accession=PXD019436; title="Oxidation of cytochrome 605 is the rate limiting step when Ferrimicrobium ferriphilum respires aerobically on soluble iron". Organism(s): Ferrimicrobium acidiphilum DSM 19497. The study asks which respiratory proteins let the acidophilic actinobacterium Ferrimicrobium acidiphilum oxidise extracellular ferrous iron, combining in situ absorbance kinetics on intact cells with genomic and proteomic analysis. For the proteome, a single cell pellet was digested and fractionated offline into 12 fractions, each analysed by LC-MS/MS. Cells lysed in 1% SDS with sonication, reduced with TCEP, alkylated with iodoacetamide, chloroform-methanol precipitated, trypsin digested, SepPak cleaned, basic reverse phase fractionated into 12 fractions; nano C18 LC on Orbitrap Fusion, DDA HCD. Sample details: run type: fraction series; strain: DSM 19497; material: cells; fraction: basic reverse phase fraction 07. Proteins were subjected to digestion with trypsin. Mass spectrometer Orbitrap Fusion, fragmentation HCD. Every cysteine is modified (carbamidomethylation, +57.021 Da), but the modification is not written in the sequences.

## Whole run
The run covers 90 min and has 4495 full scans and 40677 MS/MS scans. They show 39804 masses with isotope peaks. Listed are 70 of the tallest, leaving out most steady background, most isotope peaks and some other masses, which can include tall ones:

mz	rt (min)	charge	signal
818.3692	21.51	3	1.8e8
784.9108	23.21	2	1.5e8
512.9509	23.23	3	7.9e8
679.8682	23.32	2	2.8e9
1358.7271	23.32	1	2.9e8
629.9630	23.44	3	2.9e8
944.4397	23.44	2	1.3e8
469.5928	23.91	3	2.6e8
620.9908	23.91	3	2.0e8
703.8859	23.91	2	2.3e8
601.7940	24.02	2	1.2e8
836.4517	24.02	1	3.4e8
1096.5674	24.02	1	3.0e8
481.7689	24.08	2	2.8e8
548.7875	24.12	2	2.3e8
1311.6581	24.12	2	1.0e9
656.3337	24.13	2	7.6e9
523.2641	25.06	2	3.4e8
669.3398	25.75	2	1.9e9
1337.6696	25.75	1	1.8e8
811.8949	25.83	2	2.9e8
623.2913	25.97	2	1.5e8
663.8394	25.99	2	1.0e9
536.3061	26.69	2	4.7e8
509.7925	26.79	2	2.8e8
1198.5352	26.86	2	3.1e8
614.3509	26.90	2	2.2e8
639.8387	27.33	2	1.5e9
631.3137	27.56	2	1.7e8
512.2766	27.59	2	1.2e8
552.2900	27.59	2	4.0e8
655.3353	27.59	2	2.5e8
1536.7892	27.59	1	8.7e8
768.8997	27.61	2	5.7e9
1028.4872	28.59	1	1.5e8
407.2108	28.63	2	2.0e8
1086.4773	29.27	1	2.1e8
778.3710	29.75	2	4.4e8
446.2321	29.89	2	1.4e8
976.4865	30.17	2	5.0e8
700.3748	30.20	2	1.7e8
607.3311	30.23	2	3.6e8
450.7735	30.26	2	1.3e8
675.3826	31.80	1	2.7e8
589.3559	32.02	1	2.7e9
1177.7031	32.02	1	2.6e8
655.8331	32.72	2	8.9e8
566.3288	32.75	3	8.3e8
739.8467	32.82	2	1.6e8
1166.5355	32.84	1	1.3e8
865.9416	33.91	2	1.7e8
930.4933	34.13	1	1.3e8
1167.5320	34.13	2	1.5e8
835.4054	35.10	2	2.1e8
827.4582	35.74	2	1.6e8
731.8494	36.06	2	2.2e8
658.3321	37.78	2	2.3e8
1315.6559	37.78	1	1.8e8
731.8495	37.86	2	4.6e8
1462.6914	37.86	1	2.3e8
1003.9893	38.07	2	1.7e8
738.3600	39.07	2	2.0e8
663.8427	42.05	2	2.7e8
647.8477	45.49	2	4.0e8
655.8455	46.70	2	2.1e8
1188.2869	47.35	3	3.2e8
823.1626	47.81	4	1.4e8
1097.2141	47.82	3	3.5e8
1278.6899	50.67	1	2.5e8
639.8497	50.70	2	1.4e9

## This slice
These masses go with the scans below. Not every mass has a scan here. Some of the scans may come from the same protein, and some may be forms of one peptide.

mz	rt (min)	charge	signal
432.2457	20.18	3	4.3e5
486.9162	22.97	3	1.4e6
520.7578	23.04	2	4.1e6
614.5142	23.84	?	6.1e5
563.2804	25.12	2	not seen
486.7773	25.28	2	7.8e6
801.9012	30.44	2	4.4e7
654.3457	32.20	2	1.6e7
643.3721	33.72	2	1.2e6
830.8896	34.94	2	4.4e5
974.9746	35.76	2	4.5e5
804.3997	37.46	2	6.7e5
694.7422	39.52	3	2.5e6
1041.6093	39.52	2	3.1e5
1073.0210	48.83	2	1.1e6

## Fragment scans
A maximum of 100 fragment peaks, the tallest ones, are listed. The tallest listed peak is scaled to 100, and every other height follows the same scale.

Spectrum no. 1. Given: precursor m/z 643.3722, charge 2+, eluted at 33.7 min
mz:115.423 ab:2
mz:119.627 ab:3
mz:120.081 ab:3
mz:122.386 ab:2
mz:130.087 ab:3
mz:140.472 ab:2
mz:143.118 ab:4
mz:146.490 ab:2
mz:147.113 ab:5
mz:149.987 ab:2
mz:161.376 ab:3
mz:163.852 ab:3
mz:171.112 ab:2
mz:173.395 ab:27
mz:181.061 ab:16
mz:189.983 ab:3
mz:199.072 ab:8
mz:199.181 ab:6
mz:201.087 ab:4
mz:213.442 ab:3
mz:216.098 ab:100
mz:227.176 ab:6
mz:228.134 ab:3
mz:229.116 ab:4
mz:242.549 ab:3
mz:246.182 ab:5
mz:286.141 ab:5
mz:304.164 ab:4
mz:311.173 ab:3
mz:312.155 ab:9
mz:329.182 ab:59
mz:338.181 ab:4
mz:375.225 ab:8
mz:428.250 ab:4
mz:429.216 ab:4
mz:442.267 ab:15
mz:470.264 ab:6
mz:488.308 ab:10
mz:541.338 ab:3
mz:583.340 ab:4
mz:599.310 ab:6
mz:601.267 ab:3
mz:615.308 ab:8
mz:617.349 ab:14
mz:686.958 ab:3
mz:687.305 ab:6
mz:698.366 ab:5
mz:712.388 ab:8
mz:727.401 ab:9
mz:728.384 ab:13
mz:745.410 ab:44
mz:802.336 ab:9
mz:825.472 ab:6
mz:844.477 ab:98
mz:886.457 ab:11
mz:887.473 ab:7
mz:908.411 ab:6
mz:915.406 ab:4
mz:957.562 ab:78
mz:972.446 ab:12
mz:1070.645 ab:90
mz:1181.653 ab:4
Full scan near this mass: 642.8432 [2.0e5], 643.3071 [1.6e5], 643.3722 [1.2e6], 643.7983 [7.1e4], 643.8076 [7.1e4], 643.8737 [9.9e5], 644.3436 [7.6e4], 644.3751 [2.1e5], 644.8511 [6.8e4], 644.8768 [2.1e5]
Possible peptides:
#1 SQLLVQELEVK (almost certain, 99%)
Protein: Dihydroorotate dehydrogenase (pyrDB, A0A0D8FTT5)
Fragment assignments: 130.09 y1-NH3, 147.11 y1, 199.07 b2-NH3, 199.18 internal LL-CO, 216.10 b2, 227.18 internal LL, 228.13 internal VQ, 246.18 y2, 311.17 b3-H2O, 312.16 b3-NH3, 329.18 b3, 375.23 y3, 442.27 b4, 470.26 internal LVQE, 488.31 y4, 541.34 b5, 617.35 y5, 727.40 y6-H2O, 728.38 y6-NH3, 745.41 y6, 844.48 y7, 957.56 y8, 1070.65 y9

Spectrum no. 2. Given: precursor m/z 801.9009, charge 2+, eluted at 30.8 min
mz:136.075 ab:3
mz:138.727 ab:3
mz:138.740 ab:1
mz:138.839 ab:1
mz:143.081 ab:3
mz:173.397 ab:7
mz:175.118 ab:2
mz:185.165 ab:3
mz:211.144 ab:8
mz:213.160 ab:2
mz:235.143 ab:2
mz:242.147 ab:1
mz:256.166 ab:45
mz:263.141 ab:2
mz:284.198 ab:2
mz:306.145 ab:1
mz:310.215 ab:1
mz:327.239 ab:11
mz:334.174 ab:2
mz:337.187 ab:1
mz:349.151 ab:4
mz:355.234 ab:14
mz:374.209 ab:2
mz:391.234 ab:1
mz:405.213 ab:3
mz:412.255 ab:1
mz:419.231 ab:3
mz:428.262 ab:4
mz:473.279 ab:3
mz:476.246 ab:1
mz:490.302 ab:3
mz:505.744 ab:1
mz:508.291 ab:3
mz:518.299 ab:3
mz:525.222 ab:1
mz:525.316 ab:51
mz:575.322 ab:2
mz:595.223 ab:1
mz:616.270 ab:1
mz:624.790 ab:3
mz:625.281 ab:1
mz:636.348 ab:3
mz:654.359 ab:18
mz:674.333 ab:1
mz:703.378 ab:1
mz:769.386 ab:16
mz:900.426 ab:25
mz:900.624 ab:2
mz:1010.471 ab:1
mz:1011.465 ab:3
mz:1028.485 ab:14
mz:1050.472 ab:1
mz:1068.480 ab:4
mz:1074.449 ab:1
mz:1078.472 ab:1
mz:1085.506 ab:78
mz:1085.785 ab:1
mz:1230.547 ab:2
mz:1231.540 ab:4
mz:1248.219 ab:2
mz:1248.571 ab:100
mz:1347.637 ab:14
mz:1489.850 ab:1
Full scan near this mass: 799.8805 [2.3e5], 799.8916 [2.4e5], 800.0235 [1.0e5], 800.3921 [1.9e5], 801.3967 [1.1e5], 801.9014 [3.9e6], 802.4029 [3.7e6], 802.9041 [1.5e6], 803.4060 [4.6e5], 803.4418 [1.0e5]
Possible peptides:
#1 AALVYGQMDEPPGVR (almost certain, 99%)
Protein: ATP synthase subunit beta (atpD1, A0A0D8FYN2)
Fragment assignments: 136.08 imm Y, 143.08 b2, 175.12 y1, 185.17 internal LV-CO, 213.16 internal LV, 235.14 internal VY-CO, 256.17 b3, 263.14 internal VY, 284.20 internal ALV, 327.24 a4, 349.15 internal YGQ, 355.23 b4, 428.26 y4, 490.30 a5, 505.74 y9-H2O++, 508.29 y5-NH3, 518.30 b5, 525.32 y5, 575.32 b6, 616.27 y11-NH3++, 624.79 y11++, 636.35 y6-H2O, 654.36 y6, 703.38 b7, 769.39 y7, 900.43 y8, 1010.47 y9-H2O, 1011.47 y9-NH3, 1028.49 y9, 1068.48 y10-NH3, 1085.51 y10, 1231.54 y11-NH3, 1248.57 y11, 1347.64 y12

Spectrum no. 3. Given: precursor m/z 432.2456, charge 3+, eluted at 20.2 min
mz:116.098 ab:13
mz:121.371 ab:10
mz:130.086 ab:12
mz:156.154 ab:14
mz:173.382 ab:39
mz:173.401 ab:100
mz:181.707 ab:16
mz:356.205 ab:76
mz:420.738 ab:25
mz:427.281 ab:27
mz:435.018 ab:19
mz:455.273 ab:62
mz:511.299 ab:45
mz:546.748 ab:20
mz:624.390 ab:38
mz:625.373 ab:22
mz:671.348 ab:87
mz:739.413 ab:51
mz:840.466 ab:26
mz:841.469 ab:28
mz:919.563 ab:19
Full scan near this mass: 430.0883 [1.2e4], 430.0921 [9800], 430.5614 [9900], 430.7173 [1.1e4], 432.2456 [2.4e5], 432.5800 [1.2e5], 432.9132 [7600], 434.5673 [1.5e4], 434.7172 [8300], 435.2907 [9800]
Possible peptides:
#1 RGAAVTDLGHGIK (almost certain, 99%)
Protein: ATP synthase subunit beta (atpD1, A0A0D8FYN2)
Fragment assignments: 130.09 y1-NH3, 356.21 b4, 420.74 y8++, 427.28 a5, 455.27 b5, 511.30 y5, 624.39 y6, 671.35 b7, 739.41 y7, 840.47 y8, 841.47 b9

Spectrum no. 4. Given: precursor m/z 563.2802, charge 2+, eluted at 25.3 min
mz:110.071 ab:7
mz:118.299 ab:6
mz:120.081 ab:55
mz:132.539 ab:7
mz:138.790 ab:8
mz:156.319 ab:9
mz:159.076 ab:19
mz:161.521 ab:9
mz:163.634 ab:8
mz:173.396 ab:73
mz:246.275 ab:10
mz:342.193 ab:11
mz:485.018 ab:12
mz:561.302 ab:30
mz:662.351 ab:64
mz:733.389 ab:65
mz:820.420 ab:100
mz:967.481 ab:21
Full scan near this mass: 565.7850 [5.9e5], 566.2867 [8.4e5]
Possible peptides:
#1 TGFSATGELSR (almost certain, 99%)
Protein: Protein YceI (yceI, A0A0D8FS63)
Fragment assignments: 120.08 imm F, 159.08 b2, 561.30 y5, 662.35 y6, 733.39 y7, 820.42 y8, 967.48 y9

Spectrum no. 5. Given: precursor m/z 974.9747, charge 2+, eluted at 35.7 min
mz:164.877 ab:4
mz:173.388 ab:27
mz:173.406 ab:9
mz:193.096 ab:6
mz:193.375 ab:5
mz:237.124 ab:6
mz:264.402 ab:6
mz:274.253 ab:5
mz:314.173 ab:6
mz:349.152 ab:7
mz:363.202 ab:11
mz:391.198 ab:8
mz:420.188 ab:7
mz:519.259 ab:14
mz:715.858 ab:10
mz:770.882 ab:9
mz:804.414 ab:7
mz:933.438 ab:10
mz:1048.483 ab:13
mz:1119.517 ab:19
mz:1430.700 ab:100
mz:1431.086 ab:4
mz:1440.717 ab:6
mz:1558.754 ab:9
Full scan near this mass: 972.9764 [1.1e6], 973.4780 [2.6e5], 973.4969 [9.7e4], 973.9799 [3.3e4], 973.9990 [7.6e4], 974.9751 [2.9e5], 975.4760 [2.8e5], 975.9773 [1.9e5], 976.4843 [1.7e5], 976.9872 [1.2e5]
Possible peptides:
#1 AVGYQPTLADEMGALQER (highly likely, 90%)
Protein: ATP synthase subunit beta (atpD1, A0A0D8FYN2)
Fragment assignments: 349.15 internal GYQ, 363.20 a4, 391.20 b4, 519.26 b5, 715.86 y13++, 770.88 y14-H2O++, 804.41 y7, 933.44 y8, 1048.48 y9, 1119.52 y10, 1430.70 y13, 1558.75 y14

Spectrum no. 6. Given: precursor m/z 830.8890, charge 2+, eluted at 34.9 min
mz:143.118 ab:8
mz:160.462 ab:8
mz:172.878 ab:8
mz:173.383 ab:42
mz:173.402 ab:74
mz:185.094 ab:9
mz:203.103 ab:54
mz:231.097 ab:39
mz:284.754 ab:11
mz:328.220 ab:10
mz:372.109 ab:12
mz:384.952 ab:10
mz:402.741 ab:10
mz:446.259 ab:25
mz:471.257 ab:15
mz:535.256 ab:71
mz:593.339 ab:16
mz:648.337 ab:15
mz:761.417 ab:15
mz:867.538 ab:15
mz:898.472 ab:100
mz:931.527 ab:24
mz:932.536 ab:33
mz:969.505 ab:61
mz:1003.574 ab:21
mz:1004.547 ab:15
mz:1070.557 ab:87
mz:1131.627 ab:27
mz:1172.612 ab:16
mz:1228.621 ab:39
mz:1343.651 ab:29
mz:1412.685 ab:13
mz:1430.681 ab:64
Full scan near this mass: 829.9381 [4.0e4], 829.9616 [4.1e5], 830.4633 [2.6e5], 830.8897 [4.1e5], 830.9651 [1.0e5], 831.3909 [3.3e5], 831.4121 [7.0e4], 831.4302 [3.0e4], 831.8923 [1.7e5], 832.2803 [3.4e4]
Possible peptides:
#1 TESDGTTAGTFFGELK (almost certain, 99%)
Protein: Receptor family ligand binding region (FEAC_17160, A0A0D8FU55)
Fragment assignments: 203.10 a2, 231.10 b2, 446.26 y4, 593.34 y5, 898.47 y8, 969.51 y9, 1070.56 y10, 1228.62 y12, 1343.65 y13, 1412.69 y14-H2O, 1430.68 y14

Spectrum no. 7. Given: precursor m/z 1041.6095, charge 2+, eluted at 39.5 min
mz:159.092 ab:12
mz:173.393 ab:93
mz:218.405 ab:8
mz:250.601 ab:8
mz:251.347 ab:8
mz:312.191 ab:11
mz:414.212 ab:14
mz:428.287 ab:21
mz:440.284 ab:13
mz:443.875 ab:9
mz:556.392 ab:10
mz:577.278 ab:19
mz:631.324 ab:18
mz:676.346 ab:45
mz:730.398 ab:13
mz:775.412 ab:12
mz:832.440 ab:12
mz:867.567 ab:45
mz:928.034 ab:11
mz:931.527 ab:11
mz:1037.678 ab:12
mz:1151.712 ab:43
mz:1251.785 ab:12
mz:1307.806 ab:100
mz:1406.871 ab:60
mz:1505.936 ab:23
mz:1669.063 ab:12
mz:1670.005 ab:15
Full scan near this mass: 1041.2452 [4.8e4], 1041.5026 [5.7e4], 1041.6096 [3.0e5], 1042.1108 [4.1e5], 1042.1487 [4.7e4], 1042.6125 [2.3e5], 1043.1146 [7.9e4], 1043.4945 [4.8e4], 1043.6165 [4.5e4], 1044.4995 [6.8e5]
Possible peptides:
#1 GGIWYVVGVNGLPITKPLAK (almost certain, 99%)
Protein: Lipoprotein (FEAC_11300, A0A0D8FY41)
Fragment assignments: 159.09 imm W, 312.19 internal PIT, 414.21 b4, 428.29 y4, 440.28 internal PITK, 556.39 y5, 577.28 b5, 676.35 b6, 775.41 b7, 832.44 b8, 867.57 y8, 928.03 y17++, 1037.68 y10, 1151.71 y11, 1307.81 y13, 1406.87 y14, 1505.94 y15

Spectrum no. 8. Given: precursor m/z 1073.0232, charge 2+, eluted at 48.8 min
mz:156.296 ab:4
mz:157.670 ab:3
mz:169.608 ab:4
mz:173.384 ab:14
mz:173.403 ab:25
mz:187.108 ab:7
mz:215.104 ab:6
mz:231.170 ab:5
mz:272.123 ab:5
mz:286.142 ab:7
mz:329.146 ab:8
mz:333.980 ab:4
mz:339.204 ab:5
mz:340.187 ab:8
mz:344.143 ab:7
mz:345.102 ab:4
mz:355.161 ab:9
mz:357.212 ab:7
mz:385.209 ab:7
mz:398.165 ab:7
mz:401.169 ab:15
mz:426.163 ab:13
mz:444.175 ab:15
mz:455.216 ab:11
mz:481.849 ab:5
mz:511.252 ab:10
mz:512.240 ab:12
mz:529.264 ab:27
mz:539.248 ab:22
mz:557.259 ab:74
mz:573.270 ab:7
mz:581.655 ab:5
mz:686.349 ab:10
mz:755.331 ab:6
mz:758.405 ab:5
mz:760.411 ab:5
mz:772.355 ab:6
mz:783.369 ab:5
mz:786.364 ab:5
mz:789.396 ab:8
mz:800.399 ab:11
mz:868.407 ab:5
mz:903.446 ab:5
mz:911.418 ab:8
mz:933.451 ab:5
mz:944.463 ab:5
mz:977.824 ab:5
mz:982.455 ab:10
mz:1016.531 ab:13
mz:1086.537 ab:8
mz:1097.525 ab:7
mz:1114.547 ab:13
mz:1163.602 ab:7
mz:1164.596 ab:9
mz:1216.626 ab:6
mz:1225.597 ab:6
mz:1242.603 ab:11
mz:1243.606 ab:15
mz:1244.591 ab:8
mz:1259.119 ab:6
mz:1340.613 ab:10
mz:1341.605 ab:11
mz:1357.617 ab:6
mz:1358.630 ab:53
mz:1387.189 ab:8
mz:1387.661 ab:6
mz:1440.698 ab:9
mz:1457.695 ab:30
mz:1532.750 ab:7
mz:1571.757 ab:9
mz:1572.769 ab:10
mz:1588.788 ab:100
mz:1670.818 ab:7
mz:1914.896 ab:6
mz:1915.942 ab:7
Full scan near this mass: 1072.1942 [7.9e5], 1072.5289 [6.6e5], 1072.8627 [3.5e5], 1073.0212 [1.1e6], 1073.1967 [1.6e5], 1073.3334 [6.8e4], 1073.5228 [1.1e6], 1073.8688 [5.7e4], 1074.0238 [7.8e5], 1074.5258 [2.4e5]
Possible peptides:
#1 GDLDGVPEQAFLNSGGIEDVL (almost certain, 99%)
Protein: ATP synthase subunit beta (atpD1, A0A0D8FYN2)
Fragment assignments: 231.17 y2, 286.14 b3, 329.15 internal EQA, 355.16 internal PEQ, 385.21 internal LDGV, 401.17 b4, 529.26 a6, 539.25 b6-H2O, 557.26 b6, 573.27 internal PEQAF, 783.37 b8, 789.40 y8, 903.45 y9, 911.42 b9, 982.46 b10, 1016.53 y10, 1163.60 y11, 1164.60 y11 13C, 1216.63 y12-H2O, 1225.60 b12-NH3, 1242.60 b12, 1243.61 b12 13C, 1571.76 y15-NH3, 1572.77 y15-NH3 13C, 1588.79 y15, 1670.82 b17, 1914.90 b19

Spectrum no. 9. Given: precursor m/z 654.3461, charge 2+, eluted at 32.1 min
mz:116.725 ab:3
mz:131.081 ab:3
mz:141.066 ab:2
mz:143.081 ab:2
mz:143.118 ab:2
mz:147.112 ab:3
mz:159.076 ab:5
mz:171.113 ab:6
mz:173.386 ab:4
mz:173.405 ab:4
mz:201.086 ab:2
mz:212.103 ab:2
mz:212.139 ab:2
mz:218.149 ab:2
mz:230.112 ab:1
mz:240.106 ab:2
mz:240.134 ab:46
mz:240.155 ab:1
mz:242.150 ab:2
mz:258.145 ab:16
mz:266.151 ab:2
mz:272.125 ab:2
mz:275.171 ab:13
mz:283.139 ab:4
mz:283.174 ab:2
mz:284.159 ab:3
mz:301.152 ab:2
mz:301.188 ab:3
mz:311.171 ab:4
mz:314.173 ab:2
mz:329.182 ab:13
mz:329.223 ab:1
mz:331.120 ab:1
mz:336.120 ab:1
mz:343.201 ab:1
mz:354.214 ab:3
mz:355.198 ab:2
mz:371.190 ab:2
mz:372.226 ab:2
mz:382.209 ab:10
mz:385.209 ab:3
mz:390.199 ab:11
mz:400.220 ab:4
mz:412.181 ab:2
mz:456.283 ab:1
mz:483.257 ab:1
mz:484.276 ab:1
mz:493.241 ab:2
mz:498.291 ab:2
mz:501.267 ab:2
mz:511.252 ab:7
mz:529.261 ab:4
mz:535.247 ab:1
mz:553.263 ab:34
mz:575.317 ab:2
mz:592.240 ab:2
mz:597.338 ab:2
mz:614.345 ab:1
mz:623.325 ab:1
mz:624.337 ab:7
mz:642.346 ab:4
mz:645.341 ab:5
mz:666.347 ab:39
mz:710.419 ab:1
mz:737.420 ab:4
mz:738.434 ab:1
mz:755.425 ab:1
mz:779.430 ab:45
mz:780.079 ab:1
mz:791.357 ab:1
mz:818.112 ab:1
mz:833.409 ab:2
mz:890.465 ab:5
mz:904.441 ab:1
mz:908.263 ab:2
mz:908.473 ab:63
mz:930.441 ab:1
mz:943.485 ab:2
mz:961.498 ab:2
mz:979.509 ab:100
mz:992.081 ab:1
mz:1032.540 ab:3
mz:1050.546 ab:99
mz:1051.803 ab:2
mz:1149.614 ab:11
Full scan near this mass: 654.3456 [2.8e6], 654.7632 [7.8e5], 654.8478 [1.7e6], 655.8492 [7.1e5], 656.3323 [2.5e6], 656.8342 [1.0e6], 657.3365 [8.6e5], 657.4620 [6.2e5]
Possible peptides:
#1 GTVAAELLYDGAK (almost certain, 99%)
Protein: Uncharacterized protein (FEAC_02540, A0A0D8FYU5)
Fragment assignments: 131.08 a2, 141.07 b2-H2O, 143.08 internal AA, 143.12 internal VA-CO, 147.11 y1, 159.08 b2, 171.11 internal VA, 201.09 internal AE, 218.15 y2, 240.13 b3-H2O, 242.15 internal VAA, 258.15 b3, 272.13 internal AAE, 275.17 y3, 301.19 a4, 311.17 b4-H2O, 314.17 internal AEL, 329.18 b4, 336.12 internal YDG, 343.20 internal TVAA, 371.19 internal VAAE, 372.23 a5, 382.21 b5-H2O, 385.21 internal AAEL, 390.20 y4, 400.22 b5, 501.27 a6, 511.25 b6-H2O, 529.26 b6, 535.25 y5-H2O, 553.26 y5, 575.32 y11++, 624.34 b7-H2O, 642.35 b7, 645.34 p-H2O++, 666.35 y6, 737.42 b8-H2O, 755.43 b8, 779.43 y7, 890.47 y8-H2O, 908.47 y8, 961.50 y9-H2O, 979.51 y9, 1032.54 y10-H2O, 1050.55 y10, 1149.61 y11

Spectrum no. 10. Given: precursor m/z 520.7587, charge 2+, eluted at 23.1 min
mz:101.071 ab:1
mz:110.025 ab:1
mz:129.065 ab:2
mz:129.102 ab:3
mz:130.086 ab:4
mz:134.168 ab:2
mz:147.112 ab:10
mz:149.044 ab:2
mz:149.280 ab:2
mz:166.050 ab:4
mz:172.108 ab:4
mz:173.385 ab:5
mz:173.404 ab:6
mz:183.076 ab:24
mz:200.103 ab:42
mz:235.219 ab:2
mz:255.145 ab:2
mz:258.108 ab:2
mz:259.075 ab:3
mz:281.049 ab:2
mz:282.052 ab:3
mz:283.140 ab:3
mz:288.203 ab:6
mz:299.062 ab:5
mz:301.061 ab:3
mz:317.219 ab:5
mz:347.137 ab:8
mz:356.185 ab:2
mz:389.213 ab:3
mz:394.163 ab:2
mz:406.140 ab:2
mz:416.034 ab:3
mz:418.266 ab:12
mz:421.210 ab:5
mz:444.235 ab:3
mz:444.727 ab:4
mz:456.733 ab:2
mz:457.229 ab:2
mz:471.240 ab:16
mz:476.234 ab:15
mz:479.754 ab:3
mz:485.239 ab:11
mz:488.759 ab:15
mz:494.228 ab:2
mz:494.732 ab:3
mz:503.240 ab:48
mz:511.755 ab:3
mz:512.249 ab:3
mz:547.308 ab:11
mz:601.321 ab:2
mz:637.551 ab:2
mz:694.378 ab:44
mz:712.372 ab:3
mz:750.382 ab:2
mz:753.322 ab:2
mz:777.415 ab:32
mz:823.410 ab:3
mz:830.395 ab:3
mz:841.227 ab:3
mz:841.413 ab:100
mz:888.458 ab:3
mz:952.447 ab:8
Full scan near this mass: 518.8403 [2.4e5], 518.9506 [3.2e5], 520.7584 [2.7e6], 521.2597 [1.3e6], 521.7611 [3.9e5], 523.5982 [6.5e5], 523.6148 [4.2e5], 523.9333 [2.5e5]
Possible peptides:
#1 AQM[Oxidation]FETGIK (almost certain, 99%)
Protein: ATP synthase subunit beta (atpD1, A0A0D8FYN2)
Fragment assignments: 101.07 imm Q, 129.10 y1-H2O, 130.09 y1-NH3, 147.11 y1, 172.11 a2, 183.08 b2-NH3, 200.10 b2, 283.14 b3-CH4SO, 317.22 y3, 347.14 b3, 389.21 y7-CH4SO++, 418.27 y4, 421.21 y7++, 476.23 y8-H2O++, 485.24 y8++, 488.76 p-CH4SO++, 511.76 p-H2O++, 512.25 p-NH3++, 547.31 y5, 694.38 y6, 777.42 y7-CH4SO, 841.41 y7, 952.45 y8-NH3

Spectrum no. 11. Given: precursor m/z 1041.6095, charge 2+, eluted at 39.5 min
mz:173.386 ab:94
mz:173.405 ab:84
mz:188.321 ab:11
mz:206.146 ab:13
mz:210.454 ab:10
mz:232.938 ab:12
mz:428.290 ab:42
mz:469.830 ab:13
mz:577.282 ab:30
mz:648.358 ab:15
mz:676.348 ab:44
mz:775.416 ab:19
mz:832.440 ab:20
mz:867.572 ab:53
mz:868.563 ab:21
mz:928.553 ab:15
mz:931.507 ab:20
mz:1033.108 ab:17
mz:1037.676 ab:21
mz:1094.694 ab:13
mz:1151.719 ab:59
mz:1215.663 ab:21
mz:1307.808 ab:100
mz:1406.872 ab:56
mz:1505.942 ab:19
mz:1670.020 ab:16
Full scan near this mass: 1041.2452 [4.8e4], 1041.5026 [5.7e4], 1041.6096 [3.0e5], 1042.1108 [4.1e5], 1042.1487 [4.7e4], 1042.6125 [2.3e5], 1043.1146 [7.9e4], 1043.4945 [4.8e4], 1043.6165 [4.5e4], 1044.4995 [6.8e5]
Same precursor as scan 7 and at about the same time. Shared peaks include that scan's b8, y4, y8, y10, y11, y13, y14 and y15.
Possible peptides:
#1 GGIWYVVGVNGLPITKPLAK (highly likely, 90%)
Protein: Lipoprotein (FEAC_11300, A0A0D8FY41)
Fragment assignments: 428.29 y4, 577.28 b5, 648.36 a6, 676.35 b6, 775.42 b7, 832.44 b8, 867.57 y8, 931.51 b9, 1033.11 p-NH3++, 1037.68 y10, 1151.72 y11, 1215.66 b12, 1307.81 y13, 1406.87 y14, 1505.94 y15

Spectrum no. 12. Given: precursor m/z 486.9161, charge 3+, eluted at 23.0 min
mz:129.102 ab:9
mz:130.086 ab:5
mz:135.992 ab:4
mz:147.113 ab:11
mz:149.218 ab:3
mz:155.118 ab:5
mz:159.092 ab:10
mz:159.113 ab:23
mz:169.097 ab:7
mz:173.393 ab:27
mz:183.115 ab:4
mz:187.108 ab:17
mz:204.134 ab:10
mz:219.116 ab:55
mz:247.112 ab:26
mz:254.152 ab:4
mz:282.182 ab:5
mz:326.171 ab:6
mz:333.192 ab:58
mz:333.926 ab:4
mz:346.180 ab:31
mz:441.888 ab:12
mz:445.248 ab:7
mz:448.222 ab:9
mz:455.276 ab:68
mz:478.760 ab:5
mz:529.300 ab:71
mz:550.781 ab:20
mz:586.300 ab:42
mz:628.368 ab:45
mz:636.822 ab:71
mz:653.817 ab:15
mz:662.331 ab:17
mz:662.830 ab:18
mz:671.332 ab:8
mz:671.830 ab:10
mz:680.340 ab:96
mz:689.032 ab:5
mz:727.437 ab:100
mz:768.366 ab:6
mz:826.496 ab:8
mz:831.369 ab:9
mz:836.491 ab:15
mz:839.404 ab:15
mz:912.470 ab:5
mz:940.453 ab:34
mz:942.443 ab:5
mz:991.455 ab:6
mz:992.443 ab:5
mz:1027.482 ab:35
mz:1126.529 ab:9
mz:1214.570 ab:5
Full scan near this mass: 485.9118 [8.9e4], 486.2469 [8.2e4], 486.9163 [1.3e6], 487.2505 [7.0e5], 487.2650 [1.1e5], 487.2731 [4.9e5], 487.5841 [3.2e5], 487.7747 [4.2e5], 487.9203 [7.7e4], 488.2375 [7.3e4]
Possible peptides:
#1 VSTAIRPNGDDWK (almost certain, 99%)
Protein: Protein YceI (yceI, A0A0D8FS63)
Fragment assignments: 129.10 y1-H2O, 130.09 y1-NH3, 147.11 y1, 159.09 imm W, 159.11 a2, 169.10 b2-H2O, 187.11 b2, 333.19 y2, 448.22 y3, 550.78 y9++, 586.30 y10++, 636.82 y11++, 671.33 y12-H2O++, 671.83 y12-NH3++, 680.34 y12++, 831.37 y7

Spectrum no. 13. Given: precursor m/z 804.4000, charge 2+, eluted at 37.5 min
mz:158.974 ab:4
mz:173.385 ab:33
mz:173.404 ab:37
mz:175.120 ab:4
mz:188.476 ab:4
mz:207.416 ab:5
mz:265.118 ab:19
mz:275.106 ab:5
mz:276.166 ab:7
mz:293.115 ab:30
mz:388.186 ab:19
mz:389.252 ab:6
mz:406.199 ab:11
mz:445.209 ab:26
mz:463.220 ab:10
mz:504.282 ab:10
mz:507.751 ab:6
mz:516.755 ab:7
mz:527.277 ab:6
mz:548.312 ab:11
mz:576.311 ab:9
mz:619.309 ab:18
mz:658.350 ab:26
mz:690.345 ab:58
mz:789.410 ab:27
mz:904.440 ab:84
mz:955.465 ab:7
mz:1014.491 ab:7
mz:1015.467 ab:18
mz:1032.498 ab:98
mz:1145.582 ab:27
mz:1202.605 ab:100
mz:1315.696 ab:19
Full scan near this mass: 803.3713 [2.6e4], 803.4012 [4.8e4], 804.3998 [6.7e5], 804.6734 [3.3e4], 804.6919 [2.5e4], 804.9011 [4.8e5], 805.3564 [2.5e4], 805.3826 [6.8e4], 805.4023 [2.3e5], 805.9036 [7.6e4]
Possible peptides:
#1 EYLGLQDVADDITR (almost certain, 99%)
Protein: Isocitrate dehydrogenase [NADP] (icd2, A0A0D8FUQ2)
Fragment assignments: 175.12 y1, 265.12 a2, 275.11 b2-H2O, 276.17 y2, 293.12 b2, 388.19 b3-H2O, 389.25 y3, 406.20 b3, 445.21 b4-H2O, 463.22 b4, 504.28 y4, 507.75 y9-H2O++, 516.76 y9++, 548.31 a5, 576.31 b5, 619.31 y5, 658.35 y12++, 690.35 y6, 789.41 y7, 904.44 y8, 1014.49 y9-H2O, 1015.47 y9-NH3, 1032.50 y9, 1145.58 y10, 1202.61 y11, 1315.70 y12

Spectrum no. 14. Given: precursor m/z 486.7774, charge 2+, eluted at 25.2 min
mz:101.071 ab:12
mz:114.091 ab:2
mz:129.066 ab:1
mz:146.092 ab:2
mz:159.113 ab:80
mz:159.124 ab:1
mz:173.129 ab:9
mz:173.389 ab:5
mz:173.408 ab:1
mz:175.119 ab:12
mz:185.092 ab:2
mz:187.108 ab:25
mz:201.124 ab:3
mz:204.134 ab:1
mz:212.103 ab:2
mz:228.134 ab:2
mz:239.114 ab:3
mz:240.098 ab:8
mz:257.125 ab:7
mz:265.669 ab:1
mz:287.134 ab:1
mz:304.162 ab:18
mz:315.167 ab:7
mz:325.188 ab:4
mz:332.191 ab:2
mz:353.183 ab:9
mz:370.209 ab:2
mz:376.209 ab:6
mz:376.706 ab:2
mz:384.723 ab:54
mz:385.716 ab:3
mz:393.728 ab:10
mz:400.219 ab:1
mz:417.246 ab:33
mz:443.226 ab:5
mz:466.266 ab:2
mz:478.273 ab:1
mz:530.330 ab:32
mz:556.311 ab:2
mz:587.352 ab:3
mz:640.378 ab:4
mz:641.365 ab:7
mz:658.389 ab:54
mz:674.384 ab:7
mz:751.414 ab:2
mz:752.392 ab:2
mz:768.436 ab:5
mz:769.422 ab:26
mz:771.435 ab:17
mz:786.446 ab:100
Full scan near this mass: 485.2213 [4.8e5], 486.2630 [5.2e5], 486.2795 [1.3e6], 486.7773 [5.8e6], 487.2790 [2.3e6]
Possible peptides:
#1 SVQQILQ[Deamidated]R (almost certain, 99%)
Protein: ATP synthase subunit beta (atpD1, A0A0D8FYN2)
Fragment assignments: 101.07 imm Q, 159.11 a2, 175.12 y1, 187.11 b2, 228.13 internal VQ, 257.13 internal QQ, 265.67 y4++, 287.13 y2-NH3, 304.16 y2, 315.17 b3, 370.21 internal QQI, 393.73 y6++, 400.22 y3-NH3, 417.25 y3, 443.23 b4, 530.33 y4, 556.31 b5, 641.37 y5-NH3, 658.39 y5, 769.42 y6-NH3, 786.45 y6

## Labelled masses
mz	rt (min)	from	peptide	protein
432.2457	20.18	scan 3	RGAAVTDLGHGIK	atpD1
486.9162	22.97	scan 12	VSTAIRPNGDDWK	yceI
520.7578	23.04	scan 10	AQM[Oxidation]FETGIK	atpD1
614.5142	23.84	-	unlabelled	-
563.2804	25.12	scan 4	TGFSATGELSR	yceI
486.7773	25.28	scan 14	SVQQILQ[Deamidated]R	atpD1
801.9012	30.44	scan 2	AALVYGQMDEPPGVR	atpD1
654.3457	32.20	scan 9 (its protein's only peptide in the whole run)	GTVAAELLYDGAK	Uncharacterized protein (A0A0D8FYU5) (rests on one peptide)
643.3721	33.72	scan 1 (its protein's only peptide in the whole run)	SQLLVQELEVK	pyrDB (rests on one peptide)
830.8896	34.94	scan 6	TESDGTTAGTFFGELK	Receptor family ligand binding region (A0A0D8FU55)
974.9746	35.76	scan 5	AVGYQPTLADEMGALQER	atpD1
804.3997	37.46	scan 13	EYLGLQDVADDITR	icd2
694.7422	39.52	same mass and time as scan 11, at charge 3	GGIWYVVGVNGLPITKPLAK	Lipoprotein (A0A0D8FY41)
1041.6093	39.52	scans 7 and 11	GGIWYVVGVNGLPITKPLAK	Lipoprotein (A0A0D8FY41)
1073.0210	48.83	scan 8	GDLDGVPEQAFLNSGGIEDVL	atpD1

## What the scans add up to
- Scans 2, 3, 5, 8, 10 and 14: 6 peptides of ATP synthase subunit beta (atpD1, A0A0D8FYN2). These scans cover residues 84-96, 143-151, 222-236, 285-302, 380-387 and 454-474 of its 482 residues.
- Scans 4 and 12: 2 peptides of Protein YceI (yceI, A0A0D8FS63). These scans cover residues 96-108 and 141-151 of its 184 residues.